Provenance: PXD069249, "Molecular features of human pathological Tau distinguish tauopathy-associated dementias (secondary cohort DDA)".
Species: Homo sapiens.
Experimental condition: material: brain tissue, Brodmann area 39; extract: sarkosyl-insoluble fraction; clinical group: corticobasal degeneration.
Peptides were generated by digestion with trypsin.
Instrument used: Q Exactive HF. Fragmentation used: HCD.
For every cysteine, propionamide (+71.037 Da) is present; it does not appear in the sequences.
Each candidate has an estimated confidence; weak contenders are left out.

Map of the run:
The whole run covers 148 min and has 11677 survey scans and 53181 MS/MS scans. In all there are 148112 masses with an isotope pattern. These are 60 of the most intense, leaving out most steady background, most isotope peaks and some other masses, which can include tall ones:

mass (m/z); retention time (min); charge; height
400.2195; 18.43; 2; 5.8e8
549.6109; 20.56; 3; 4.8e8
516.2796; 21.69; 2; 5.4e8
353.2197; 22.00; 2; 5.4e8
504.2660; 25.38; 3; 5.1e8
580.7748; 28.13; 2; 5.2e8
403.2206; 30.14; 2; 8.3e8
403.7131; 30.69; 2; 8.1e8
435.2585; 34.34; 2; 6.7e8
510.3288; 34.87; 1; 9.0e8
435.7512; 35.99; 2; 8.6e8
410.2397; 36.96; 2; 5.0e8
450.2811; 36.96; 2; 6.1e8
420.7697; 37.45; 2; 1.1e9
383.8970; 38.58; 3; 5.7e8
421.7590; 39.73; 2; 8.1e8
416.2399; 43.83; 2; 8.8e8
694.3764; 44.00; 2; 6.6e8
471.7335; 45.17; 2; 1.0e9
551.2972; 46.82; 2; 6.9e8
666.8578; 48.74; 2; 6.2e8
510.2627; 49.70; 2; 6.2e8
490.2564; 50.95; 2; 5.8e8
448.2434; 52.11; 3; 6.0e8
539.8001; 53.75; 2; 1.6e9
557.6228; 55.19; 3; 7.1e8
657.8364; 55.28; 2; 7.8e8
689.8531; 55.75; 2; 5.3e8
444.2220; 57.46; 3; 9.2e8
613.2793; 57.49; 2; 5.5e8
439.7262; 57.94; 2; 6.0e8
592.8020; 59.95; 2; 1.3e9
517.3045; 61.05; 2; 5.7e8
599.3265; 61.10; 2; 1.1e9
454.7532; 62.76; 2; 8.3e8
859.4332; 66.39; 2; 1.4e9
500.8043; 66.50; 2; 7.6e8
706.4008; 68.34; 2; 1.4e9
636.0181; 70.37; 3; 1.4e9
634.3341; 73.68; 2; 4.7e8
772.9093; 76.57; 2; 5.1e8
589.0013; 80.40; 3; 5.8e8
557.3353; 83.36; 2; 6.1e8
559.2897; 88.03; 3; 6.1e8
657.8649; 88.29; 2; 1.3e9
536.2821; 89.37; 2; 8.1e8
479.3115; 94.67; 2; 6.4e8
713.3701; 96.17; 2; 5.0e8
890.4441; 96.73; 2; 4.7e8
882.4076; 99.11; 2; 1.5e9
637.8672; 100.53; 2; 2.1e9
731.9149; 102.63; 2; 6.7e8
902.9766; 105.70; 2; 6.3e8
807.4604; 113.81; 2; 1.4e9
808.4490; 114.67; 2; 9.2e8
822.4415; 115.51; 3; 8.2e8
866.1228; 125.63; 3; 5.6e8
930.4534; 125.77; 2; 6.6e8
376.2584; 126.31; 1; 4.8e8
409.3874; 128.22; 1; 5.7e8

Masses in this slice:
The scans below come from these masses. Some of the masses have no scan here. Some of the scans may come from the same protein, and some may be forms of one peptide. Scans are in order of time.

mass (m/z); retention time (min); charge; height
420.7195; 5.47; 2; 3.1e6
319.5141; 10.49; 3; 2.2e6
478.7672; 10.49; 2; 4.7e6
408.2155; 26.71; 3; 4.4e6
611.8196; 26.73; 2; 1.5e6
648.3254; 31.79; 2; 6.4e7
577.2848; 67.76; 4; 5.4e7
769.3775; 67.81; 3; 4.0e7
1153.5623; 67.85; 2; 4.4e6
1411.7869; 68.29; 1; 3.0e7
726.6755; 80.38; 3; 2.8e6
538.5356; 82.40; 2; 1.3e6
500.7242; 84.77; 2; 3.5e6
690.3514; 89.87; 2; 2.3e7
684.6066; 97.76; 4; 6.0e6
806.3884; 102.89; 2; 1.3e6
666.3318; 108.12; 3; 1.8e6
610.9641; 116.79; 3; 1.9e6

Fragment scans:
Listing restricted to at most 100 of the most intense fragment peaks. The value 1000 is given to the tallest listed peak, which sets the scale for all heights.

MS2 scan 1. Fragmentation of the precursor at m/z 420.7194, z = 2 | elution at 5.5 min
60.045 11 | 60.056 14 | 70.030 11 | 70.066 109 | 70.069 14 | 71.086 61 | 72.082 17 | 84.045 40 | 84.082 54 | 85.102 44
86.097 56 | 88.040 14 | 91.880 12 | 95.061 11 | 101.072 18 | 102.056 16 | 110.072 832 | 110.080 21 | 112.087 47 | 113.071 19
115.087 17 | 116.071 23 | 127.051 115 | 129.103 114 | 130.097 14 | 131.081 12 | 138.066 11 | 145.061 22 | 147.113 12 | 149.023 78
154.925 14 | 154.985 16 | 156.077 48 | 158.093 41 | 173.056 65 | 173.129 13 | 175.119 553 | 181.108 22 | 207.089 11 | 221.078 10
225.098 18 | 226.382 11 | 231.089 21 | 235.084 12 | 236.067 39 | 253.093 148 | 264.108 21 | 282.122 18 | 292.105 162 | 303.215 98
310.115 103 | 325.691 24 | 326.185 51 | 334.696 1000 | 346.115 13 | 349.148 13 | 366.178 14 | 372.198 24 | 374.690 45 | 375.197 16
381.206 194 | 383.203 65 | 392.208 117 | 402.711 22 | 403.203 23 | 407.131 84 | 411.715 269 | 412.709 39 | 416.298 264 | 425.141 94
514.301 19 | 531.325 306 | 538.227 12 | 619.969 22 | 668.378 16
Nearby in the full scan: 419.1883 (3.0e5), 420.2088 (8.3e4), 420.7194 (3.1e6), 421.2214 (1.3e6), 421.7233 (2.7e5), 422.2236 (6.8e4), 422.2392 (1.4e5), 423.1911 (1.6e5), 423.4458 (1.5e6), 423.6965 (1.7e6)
Call: DGHVERK
Confidence: 55%
Other contenders: none close
Ion assignments: 72.08 [immonium V], 84.05 [immonium E-H2O], 84.08 [immonium K-NH3], 88.04 [a1], 102.06 [immonium E], 110.07 [immonium H], 112.09 [immonium R-NH3], 129.10 [y1-H2O], 145.06 [a2], 147.11 [y1], 173.06 [b2], 282.12 [a3], 292.11 [b3-H2O], 303.22 [y2], 310.12 [b3], 325.69 [y5-H2O²⁺], 326.19 [y5-NH3²⁺], 334.70 [y5²⁺], 366.18 [internal HVE], 411.72 [parent-H2O²⁺], 514.30 [y4-NH3], 531.33 [y4], 538.23 [b5], 668.38 [y5]

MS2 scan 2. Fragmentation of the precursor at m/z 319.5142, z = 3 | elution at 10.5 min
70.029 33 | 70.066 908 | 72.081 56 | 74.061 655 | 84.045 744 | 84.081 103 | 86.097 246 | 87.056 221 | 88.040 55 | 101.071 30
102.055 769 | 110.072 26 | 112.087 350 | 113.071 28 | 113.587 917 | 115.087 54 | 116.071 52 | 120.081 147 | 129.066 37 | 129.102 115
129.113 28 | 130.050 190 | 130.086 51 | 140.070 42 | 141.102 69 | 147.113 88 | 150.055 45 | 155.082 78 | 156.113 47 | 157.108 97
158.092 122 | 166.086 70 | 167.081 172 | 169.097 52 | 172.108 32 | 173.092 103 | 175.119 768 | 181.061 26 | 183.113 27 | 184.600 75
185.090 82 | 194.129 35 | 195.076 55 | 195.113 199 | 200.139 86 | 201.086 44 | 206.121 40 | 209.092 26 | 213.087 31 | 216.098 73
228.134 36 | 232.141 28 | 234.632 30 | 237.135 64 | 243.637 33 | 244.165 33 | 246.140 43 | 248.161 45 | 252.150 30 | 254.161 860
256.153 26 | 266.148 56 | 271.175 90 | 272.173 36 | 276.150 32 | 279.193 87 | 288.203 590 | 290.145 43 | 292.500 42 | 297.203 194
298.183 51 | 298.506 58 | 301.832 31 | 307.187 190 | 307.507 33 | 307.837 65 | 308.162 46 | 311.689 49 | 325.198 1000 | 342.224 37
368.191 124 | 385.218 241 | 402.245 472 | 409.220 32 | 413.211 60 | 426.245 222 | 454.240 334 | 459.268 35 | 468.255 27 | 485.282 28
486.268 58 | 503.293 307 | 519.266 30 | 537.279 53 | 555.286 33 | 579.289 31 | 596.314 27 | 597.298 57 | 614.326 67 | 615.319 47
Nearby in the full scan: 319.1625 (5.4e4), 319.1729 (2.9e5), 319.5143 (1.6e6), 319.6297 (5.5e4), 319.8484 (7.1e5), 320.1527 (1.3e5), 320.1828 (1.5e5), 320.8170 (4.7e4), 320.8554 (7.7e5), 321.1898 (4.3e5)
Call: RPAETNLR
Confidence: 99%
Other contenders: none close
Ion assignments: 70.07 [immonium P], 74.06 [immonium T], 84.05 [immonium E-H2O], 86.10 [immonium L/I], 87.06 [immonium N], 102.06 [immonium E], 112.09 [immonium R-NH3], 129.11 [a1], 141.10 [internal PA-CO], 157.11 [y1-H2O], 158.09 [y1-NH3], 169.10 [internal PA], 173.09 [internal AE-CO], 175.12 [y1], 200.14 [internal NL-CO], 201.09 [internal AE], 216.10 [internal TN], 228.13 [internal NL], 237.14 [b2-NH3], 243.64 [y4-NH3²⁺], 252.15 [y4²⁺], 254.16 [b2], 271.18 [y2-NH3], 288.20 [y2], 297.20 [a3], 307.19 [b3-H2O], 325.20 [b3], 385.22 [y3-NH3], 402.25 [y3], 426.25 [a4], 454.24 [b4], 485.28 [y4-H2O], 486.27 [y4-NH3], 503.29 [y4], 537.28 [b5-H2O], 555.29 [b5], 614.33 [y5-H2O]

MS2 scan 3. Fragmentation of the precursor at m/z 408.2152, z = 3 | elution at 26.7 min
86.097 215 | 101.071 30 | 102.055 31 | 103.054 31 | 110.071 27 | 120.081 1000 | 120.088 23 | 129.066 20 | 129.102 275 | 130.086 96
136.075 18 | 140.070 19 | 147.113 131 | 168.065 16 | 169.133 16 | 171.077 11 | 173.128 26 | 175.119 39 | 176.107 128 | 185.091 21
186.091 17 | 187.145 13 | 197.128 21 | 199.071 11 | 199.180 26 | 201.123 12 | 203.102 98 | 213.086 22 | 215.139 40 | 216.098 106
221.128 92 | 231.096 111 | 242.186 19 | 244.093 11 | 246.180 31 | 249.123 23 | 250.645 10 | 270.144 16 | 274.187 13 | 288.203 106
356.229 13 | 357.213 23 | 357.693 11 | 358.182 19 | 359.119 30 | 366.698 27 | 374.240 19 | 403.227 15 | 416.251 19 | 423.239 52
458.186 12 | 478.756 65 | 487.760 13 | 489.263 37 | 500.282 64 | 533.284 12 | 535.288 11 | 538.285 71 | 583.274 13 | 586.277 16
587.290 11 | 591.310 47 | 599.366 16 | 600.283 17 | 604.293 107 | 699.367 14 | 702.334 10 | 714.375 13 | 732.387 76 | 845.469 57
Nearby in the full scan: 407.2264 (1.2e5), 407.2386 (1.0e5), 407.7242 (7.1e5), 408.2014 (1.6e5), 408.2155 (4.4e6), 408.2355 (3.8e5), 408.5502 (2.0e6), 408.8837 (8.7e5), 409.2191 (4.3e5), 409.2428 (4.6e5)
Call: FTELKDDQVK
Confidence: 99%
Other contenders: none close
Ion assignments: 86.10 [immonium L/I], 101.07 [immonium Q], 102.06 [immonium E], 120.08 [immonium F], 129.10 [y1-H2O], 130.09 [y1-NH3], 147.11 [y1], 203.10 [internal TE-CO], 213.09 [internal TE-H2O], 216.10 [internal DQ-CO], 221.13 [a2], 231.10 [internal TE], 242.19 [internal LK], 244.09 [internal DQ], 246.18 [y2], 249.12 [b2], 356.23 [y3-H2O], 357.21 [y3-NH3], 357.69 [y6-H2O²⁺], 358.18 [y6-NH3²⁺], 359.12 [internal DDQ], 366.70 [y6²⁺], 374.24 [y3], 423.24 [y7²⁺], 458.19 [internal DDQV], 478.76 [y8-H2O²⁺], 487.76 [y8²⁺], 489.26 [y4], 538.29 [y9²⁺], 586.28 [y5-H2O], 604.29 [y5], 714.38 [y6-H2O], 732.39 [y6], 845.47 [y7]

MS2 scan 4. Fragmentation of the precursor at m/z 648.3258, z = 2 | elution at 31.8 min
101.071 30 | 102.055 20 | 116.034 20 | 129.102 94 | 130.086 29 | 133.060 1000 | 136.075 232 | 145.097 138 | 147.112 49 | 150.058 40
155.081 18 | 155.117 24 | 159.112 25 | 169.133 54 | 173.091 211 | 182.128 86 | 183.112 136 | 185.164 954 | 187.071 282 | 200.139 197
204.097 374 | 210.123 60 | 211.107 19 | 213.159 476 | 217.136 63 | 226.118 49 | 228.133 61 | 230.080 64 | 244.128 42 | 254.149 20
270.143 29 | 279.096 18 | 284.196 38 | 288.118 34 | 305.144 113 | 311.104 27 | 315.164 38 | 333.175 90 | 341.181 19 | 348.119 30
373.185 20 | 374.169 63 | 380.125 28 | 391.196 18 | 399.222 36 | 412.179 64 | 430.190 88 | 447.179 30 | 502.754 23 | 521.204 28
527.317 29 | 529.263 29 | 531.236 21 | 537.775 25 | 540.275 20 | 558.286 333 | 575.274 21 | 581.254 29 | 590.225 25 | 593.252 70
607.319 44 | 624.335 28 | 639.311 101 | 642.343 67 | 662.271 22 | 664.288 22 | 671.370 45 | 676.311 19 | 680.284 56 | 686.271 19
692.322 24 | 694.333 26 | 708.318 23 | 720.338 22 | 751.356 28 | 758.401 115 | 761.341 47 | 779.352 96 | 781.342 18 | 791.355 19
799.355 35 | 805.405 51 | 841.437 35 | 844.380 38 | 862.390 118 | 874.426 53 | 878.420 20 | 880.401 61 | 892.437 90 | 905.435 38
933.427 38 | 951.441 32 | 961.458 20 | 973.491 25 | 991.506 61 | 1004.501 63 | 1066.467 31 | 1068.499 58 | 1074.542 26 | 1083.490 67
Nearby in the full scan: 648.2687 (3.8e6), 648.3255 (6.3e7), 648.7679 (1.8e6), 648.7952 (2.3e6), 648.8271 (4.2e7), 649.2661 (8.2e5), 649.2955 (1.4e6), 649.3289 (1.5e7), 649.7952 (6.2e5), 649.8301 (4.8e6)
Call: QVYM(ox)SLPQGEK
Confidence: 90%
Other contenders: none close
Ion assignments: 101.07 [a1], 102.06 [immonium E], 129.10 [y1-H2O], 130.09 [y1-NH3], 136.08 [immonium Y], 147.11 [y1], 200.14 [a2], 210.12 [b2-H2O], 211.11 [b2-NH3], 228.13 [b2], 315.16 [y3-H2O], 333.18 [y3], 373.19 [b3-H2O], 374.17 [b3-NH3], 391.20 [b3], 412.18 [internal PQGE], 521.20 [b4-NH3], 540.28 [y5-H2O], 558.29 [y5], 639.31 [parent-H2O²⁺], 671.37 [y6], 720.34 [b6-H2O], 758.40 [y7], 841.44 [y8-CH4SO], 905.44 [y8], 1004.50 [y9-CH4SO], 1068.50 [y9]

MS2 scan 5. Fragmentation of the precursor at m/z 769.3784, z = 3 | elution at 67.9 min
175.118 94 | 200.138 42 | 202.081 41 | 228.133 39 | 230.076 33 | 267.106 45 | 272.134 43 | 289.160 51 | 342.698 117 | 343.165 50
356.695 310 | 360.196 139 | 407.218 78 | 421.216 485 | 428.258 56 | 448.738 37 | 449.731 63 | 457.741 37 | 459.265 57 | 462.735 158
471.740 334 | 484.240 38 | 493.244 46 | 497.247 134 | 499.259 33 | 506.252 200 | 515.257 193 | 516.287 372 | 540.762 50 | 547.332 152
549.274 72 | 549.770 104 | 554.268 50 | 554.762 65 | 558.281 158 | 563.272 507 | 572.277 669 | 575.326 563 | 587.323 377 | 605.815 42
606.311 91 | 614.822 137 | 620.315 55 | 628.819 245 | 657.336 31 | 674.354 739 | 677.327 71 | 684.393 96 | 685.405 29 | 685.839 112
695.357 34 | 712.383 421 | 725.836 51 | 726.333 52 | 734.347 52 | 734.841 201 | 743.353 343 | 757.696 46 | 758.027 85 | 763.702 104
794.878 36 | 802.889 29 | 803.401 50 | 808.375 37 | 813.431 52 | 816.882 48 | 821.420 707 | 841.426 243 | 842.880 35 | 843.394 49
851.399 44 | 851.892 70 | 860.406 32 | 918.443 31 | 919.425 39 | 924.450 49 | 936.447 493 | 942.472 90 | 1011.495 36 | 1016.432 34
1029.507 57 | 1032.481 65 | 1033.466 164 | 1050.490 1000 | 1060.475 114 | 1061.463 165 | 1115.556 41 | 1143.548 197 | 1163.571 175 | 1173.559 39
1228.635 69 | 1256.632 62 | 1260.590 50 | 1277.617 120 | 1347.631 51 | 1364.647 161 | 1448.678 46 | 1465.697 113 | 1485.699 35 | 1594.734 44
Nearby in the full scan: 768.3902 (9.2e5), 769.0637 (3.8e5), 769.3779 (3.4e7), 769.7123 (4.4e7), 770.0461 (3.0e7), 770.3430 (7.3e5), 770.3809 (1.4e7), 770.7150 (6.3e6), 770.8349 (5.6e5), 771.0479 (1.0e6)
Call: RLTGFHETSNINDFSAGVANR
Confidence: 99%
Other contenders: none close
Ion assignments: 175.12 [y1], 200.14 [internal NI-CO], 202.08 [internal SN], 228.13 [internal NI], 230.08 [internal ND], 267.11 [internal HE], 272.13 [y2-NH3], 289.16 [y2], 356.70 [b6²⁺], 360.20 [y3], 421.22 [b7²⁺], 428.26 [b4], 459.27 [y4], 462.74 [b8-H2O²⁺], 471.74 [b8²⁺], 499.26 [y5-NH3], 506.25 [b9-H2O²⁺], 515.26 [b9²⁺], 516.29 [y5], 547.33 [a5], 563.27 [b10-H2O²⁺], 572.28 [b10²⁺], 575.33 [b5], 587.32 [y6], 628.82 [b11²⁺], 674.35 [y7], 677.33 [b12-NH3²⁺], 684.39 [a6], 685.84 [b12²⁺], 695.36 [b6-NH3], 712.38 [b6], 734.35 [b13-H2O²⁺], 734.84 [b13-NH3²⁺], 743.35 [b13²⁺], 763.70 [parent-NH3³⁺], 808.38 [b14-NH3²⁺], 813.43 [a7], 816.88 [b14²⁺], 821.42 [y8], 841.43 [b7], 851.40 [b15-H2O²⁺], 851.89 [b15-NH3²⁺], 860.41 [b15²⁺], 918.44 [y9-H2O], 919.43 [y9-NH3], 936.45 [y9], 942.47 [b8], 1011.50 [b9-H2O], 1029.51 [b9], 1032.48 [y10-H2O], 1033.47 [y10-NH3], 1050.49 [y10], 1115.56 [a10], 1143.55 [b10], 1163.57 [y11], 1228.64 [a11], 1256.63 [b11], 1260.59 [y12-NH3], 1277.62 [y12], 1347.63 [y13-NH3], 1364.65 [y13], 1448.68 [y14-NH3], 1465.70 [y14], 1485.70 [b13], 1594.73 [y15]

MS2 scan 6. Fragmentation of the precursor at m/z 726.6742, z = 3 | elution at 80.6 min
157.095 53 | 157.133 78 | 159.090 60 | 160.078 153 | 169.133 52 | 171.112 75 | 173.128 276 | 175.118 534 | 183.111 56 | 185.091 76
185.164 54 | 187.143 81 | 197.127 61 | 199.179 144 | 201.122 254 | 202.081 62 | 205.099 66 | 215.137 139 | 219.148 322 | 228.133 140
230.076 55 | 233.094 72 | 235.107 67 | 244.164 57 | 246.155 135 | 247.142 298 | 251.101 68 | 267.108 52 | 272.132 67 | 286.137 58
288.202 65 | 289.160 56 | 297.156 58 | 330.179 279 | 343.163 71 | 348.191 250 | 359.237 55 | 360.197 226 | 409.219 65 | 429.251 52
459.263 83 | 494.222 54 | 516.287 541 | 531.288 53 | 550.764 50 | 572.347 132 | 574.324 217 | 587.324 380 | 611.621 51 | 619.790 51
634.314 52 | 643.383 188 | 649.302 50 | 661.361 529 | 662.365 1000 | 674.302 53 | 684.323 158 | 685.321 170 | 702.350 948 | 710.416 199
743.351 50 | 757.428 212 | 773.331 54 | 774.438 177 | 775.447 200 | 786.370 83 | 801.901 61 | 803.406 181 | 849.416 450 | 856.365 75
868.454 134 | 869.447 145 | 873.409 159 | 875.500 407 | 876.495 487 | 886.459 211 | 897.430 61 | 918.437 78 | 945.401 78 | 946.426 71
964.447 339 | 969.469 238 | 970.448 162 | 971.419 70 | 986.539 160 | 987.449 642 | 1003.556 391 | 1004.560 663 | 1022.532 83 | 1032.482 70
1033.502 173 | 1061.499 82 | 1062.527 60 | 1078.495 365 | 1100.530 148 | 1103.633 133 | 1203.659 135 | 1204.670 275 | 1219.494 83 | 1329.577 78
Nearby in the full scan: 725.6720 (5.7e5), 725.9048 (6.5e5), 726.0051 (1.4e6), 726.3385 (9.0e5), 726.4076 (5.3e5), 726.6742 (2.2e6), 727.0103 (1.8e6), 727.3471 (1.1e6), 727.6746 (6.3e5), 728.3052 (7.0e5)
Relative to scan 5, this peptide measures about 128.11 Da lighter. The peaks in common include that scan's y1, y2, y3, y4, y5 and y6.
Call: LTGFHETSNINDFS(fo)AGVANR
Confidence: 90%
Other contenders: none close
Ion assignments: 175.12 [y1], 187.14 [a2], 197.13 [b2-H2O], 215.14 [b2], 228.13 [internal AGV], 244.16 [a3], 272.13 [y2-NH3], 289.16 [y2], 343.16 [b6²⁺], 360.20 [y3], 459.26 [y4], 494.22 [b9²⁺], 516.29 [y5], 550.76 [b10²⁺], 587.32 [y6], 685.32 [b6], 702.35 [y7], 786.37 [b7], 849.42 [y8], 873.41 [b8], 945.40 [y17-NH3²⁺], 946.43 [y9-H2O], 964.45 [y9], 987.45 [b9], 1078.50 [y10], 1100.53 [b10], 1329.58 [b12]

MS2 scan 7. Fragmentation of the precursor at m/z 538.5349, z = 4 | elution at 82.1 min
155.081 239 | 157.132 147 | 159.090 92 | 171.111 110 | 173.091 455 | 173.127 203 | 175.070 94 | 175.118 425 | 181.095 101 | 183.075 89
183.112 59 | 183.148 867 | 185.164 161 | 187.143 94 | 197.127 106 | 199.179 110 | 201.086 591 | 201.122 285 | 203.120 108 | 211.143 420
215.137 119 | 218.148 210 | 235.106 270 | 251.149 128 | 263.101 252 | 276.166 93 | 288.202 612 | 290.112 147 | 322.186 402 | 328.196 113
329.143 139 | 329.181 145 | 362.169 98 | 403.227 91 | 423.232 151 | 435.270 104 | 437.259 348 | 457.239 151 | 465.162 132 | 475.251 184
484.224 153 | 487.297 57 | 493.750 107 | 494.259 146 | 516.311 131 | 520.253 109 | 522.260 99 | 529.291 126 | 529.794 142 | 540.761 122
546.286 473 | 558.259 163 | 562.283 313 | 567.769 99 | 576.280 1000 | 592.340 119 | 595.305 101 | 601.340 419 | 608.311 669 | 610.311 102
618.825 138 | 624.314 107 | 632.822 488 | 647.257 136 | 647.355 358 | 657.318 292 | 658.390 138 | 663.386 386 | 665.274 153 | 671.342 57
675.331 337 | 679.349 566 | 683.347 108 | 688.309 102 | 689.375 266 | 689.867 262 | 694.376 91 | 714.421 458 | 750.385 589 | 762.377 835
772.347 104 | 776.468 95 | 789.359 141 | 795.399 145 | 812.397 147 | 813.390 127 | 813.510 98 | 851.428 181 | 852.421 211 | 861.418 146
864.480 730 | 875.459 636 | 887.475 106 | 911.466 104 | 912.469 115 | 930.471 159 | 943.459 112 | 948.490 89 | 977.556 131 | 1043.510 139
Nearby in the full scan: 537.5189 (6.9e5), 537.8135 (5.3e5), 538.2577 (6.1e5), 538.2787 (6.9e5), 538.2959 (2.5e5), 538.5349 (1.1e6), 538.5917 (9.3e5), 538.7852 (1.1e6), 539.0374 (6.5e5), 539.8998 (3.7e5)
Call: AIHIQAEN(-nh3)GPHLLVEAEQAK
Confidence: 35%
Other contenders: none close
Ion assignments: 157.13 [a2], 201.12 [y2-NH3], 218.15 [y2], 322.19 [b3], 328.20 [y3-H2O], 329.14 [internal QAE], 329.18 [y3-NH3], 435.27 [b4], 457.24 [y4-H2O], 475.25 [y4], 546.29 [y5], 567.77 [b11-NH3²⁺], 576.28 [b11²⁺], 624.31 [b12-NH3²⁺], 632.82 [b12²⁺], 657.32 [y6-H2O], 675.33 [y6], 689.38 [b13²⁺], 750.39 [y14-H2O²⁺], 887.48 [y8]

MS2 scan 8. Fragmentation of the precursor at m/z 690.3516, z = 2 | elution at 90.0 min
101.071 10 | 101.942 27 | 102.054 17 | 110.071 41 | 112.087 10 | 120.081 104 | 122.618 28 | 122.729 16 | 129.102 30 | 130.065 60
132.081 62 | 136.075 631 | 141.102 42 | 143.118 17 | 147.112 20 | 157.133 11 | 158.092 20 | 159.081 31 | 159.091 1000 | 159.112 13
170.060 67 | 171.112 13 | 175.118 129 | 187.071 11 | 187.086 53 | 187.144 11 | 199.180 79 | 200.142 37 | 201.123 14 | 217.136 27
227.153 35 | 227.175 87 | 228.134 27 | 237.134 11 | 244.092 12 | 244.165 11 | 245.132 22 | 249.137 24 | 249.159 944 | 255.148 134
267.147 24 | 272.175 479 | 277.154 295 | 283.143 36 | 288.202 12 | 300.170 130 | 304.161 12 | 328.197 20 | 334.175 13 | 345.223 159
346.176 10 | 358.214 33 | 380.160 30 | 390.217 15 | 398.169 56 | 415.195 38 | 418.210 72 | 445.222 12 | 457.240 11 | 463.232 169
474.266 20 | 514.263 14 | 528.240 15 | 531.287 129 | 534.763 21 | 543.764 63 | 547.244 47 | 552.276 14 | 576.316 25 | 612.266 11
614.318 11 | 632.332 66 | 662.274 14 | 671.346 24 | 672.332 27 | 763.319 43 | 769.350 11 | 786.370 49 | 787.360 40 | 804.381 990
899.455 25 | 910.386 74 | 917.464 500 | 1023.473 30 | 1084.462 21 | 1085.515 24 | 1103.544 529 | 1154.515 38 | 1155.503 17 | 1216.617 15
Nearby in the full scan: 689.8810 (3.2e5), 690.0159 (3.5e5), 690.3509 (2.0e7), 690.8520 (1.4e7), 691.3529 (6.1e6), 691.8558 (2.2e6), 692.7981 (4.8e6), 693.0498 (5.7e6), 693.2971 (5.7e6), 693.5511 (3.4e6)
Call: YIWIDGTGEGLR
Confidence: 99%
Other contenders: none close
Ion assignments: 102.05 [immonium E], 112.09 [immonium R-NH3], 136.08 [immonium Y], 143.12 [internal GL-CO], 158.09 [y1-NH3], 159.09 [immonium W], 171.11 [internal GL], 175.12 [y1], 187.07 [internal GE], 244.09 [internal GEG], 249.16 [a2], 272.18 [internal IW-CO], 277.15 [b2], 288.20 [y2], 300.17 [internal IW], 328.20 [y3-NH3], 345.22 [y3], 415.20 [internal WID], 445.22 [b3-H2O], 457.24 [y4-NH3], 463.23 [b3], 474.27 [y4], 514.26 [y5-NH3], 531.29 [y5], 543.76 [y10-NH3²⁺], 552.28 [y10²⁺], 576.32 [b4], 614.32 [y6-H2O], 632.33 [y6], 671.35 [y7-H2O], 672.33 [y7-NH3], 786.37 [y8-H2O], 787.36 [y8-NH3], 804.38 [y8], 899.46 [y9-H2O], 917.46 [y9], 1103.54 [y10], 1216.62 [y11]

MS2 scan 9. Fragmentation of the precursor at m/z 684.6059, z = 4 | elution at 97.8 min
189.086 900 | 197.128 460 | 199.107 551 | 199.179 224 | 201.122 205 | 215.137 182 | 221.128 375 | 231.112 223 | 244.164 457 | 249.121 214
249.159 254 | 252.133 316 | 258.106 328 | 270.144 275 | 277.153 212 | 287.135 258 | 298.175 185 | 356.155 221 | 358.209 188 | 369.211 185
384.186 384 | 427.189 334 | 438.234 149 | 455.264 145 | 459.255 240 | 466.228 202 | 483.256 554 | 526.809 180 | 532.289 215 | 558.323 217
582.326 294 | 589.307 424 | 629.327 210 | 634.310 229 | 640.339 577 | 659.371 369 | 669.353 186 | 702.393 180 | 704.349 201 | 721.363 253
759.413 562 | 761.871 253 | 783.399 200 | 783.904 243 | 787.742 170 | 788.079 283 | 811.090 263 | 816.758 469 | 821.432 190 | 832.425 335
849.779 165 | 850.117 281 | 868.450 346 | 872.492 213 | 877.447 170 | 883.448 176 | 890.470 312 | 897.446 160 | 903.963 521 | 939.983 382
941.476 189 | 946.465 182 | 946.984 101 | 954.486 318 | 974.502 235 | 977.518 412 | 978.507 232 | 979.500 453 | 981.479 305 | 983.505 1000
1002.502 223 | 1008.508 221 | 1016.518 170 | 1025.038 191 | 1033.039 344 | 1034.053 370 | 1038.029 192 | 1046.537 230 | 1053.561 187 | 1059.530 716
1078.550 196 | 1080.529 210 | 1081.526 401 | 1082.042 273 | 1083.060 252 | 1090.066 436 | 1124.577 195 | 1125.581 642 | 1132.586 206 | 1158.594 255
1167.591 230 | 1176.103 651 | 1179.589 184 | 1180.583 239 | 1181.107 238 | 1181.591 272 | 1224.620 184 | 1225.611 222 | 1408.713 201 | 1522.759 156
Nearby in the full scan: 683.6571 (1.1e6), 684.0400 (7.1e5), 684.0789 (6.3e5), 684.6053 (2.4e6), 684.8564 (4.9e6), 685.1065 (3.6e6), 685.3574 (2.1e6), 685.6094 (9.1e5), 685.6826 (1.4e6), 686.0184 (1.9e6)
Call: unknown

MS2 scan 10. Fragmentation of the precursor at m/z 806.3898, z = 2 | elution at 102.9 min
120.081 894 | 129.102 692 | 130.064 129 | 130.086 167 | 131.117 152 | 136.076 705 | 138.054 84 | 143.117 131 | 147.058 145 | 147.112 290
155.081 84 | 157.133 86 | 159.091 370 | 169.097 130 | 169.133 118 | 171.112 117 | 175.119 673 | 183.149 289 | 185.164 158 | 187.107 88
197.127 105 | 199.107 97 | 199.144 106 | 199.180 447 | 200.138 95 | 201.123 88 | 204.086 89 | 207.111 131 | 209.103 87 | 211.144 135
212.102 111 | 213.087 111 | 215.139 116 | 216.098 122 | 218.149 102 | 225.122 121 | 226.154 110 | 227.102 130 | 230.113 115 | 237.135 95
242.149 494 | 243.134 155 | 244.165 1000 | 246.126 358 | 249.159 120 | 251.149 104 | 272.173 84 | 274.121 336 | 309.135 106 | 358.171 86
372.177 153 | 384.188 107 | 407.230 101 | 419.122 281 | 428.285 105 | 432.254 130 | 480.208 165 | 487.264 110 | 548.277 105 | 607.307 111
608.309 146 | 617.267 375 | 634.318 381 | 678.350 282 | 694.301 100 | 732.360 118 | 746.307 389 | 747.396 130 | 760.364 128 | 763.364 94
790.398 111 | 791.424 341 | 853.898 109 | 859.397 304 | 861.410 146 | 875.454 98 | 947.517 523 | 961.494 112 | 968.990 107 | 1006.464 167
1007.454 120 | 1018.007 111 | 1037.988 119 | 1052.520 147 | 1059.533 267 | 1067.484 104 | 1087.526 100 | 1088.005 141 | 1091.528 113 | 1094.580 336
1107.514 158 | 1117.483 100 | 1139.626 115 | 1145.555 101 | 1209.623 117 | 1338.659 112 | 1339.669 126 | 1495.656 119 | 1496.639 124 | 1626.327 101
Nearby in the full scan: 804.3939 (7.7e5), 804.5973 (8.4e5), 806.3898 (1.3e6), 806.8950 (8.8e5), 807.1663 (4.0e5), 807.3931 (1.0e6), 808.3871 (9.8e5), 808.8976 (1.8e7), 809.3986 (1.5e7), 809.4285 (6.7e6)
Call: VCEDFGVIATFDPK
Confidence: 99%
Other contenders: none close
Ion assignments: 120.08 [immonium F], 129.10 [y1-H2O], 130.09 [y1-NH3], 147.11 [y1], 226.15 [y2-H2O], 244.17 [y2], 246.13 [a2], 274.12 [b2], 419.12 [internal CED], 607.31 [y5], 678.35 [y6], 791.42 [y7], 947.52 [y9], 1094.58 [y10], 1209.62 [y11], 1338.66 [y12], 1339.67 [y12 iso1], 1495.66 [y13-NH3]

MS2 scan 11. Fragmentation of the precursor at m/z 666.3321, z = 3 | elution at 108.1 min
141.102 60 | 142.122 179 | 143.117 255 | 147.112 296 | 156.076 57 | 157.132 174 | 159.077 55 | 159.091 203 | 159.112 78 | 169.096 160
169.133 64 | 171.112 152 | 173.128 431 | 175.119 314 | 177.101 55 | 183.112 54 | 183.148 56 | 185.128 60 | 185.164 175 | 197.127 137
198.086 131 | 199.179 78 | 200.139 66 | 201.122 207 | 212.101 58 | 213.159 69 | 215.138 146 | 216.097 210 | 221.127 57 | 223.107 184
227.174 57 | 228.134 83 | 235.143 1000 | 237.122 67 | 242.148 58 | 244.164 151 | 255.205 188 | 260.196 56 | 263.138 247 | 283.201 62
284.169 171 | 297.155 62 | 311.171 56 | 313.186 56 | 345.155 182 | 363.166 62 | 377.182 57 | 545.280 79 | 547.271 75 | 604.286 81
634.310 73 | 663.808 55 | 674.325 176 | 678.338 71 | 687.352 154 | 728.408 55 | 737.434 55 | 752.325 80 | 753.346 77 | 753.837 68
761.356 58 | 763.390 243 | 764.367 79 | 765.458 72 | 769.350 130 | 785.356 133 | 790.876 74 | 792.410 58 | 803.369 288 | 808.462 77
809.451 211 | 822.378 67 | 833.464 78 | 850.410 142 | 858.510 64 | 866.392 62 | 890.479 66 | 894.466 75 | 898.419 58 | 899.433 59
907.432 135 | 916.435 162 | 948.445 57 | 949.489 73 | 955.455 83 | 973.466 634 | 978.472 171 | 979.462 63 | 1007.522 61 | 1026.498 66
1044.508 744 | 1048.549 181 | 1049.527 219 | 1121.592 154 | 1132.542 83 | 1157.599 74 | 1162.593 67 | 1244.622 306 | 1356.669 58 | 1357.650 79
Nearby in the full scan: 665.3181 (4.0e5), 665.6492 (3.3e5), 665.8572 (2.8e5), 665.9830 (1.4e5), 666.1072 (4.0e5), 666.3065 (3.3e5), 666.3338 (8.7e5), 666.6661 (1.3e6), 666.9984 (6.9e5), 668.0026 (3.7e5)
Call: YVNTFQSIAGLEENFHK
Confidence: 99%
Other contenders: none close
Ion assignments: 147.11 [y1], 235.14 [a2], 242.15 [internal IAG], 263.14 [b2], 284.17 [y2], 345.16 [internal NTF-H2O], 363.17 [internal NTF], 377.18 [b3], 545.28 [y4], 674.33 [y5], 678.34 [y12-NH3²⁺], 753.35 [b6], 785.36 [y6-H2O], 803.37 [y6], 822.38 [b7-H2O], 899.43 [y7-NH3], 916.44 [y7], 955.46 [y8-H2O], 973.47 [y8], 1026.50 [y9-H2O], 1044.51 [y9], 1157.60 [y10], 1244.62 [y11]

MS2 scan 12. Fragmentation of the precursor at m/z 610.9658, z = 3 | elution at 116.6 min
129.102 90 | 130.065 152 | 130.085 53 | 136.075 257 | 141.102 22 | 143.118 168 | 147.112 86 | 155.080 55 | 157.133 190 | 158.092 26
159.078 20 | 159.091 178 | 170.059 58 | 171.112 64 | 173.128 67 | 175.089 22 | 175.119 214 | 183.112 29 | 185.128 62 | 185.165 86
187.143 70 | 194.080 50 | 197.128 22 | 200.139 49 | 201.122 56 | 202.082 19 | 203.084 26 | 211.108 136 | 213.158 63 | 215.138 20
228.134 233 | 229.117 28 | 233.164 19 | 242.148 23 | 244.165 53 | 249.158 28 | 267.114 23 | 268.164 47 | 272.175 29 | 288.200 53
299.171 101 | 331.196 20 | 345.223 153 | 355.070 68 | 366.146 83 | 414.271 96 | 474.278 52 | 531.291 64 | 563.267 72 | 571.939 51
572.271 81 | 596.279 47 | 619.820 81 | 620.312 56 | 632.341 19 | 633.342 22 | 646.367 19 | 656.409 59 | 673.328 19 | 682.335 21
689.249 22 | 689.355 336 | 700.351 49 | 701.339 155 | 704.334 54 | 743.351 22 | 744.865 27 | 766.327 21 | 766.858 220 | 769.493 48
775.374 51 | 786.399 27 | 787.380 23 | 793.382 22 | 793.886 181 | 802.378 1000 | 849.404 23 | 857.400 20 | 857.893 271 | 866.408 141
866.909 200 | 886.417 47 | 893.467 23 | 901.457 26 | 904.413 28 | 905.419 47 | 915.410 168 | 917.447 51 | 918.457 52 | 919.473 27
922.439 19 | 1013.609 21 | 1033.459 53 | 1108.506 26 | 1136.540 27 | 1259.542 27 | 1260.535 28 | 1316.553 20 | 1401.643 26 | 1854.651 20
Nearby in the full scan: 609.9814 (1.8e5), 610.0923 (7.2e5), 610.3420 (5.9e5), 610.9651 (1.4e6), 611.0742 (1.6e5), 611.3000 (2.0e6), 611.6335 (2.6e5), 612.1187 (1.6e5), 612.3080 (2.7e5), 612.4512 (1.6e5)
Against scan 8, this peptide measures about 451.19 Da heavier. The peaks in common include scan 8's y1, y2, y3, y5 and y6.
Call: VQAMYIWIDGTGEGLR plus a sodium ion in place of a proton (+21.982 Da), site not determined
Confidence: 90%
Other contenders: none close
Ion assignments: 136.08 [immonium Y], 143.12 [internal GL-CO], 158.09 [y1-NH3], 159.08 [internal GT], 159.09 [immonium W], 171.11 [internal GL], 175.09 [internal AM-CO], 175.12 [y1], 200.14 [a2], 203.08 [internal AM], 211.11 [b2-NH3], 228.13 [b2], 288.20 [y2], 299.17 [b3], 345.22 [y3], 366.15 [internal AMY], 531.29 [y5], 563.27 [y10²⁺], 632.34 [y6], 689.36 [y7], 701.34 [y12²⁺], 766.86 [y13²⁺], 793.38 [y14-H2O²⁺], 802.38 [y14²⁺], 857.40 [y15-H2O²⁺], 857.89 [y15-NH3²⁺], 866.41 [y15²⁺], 866.91 [y15²⁺ iso1], 1108.51 [y10-NH3]

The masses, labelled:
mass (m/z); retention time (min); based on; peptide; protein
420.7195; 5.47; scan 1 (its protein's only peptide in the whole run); DGHVERK (uncertain); NUDT9, if the peptide is right (rests on one peptide)
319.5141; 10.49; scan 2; RPAETNLR; GLUL
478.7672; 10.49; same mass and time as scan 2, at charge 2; RPAETNLR; GLUL
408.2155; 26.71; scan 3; FTELKDDQVK; HK1
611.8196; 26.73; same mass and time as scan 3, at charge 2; FTELKDDQVK; HK1
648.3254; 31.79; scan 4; QVYM(ox)SLPQGEK; GLUL
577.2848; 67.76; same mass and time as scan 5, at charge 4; RLTGFHETSNINDFSAGVANR; GLUL
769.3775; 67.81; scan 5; RLTGFHETSNINDFSAGVANR; GLUL
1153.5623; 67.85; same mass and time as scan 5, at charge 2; RLTGFHETSNINDFSAGVANR; GLUL
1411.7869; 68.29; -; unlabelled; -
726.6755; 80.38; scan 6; LTGFHETSNINDFS(fo)AGVANR; GLUL
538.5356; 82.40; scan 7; AIHIQAEN(-nh3)GPHLLVEAEQAK (only a guess); HAPLN1, if the peptide is right
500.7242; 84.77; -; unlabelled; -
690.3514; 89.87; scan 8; YIWIDGTGEGLR; GLUL
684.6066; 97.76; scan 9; unlabelled; -
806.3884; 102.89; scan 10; VCEDFGVIATFDPK; GLUL
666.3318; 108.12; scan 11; YVNTFQSIAGLEENFHK; BIN1
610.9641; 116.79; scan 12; VQAMYIWIDGTGEGLR, carrying a sodium ion in place of a proton (+21.982 Da) at an undetermined site; GLUL

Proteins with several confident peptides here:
- Scans 2, 4, 5, 6, 8, 10 and 12: 7 peptides of Glutamine synthetase (GLUL, P15104). These scans cover residues 15-41, 107-114, 228-241 and 299-319 of its 373 residues.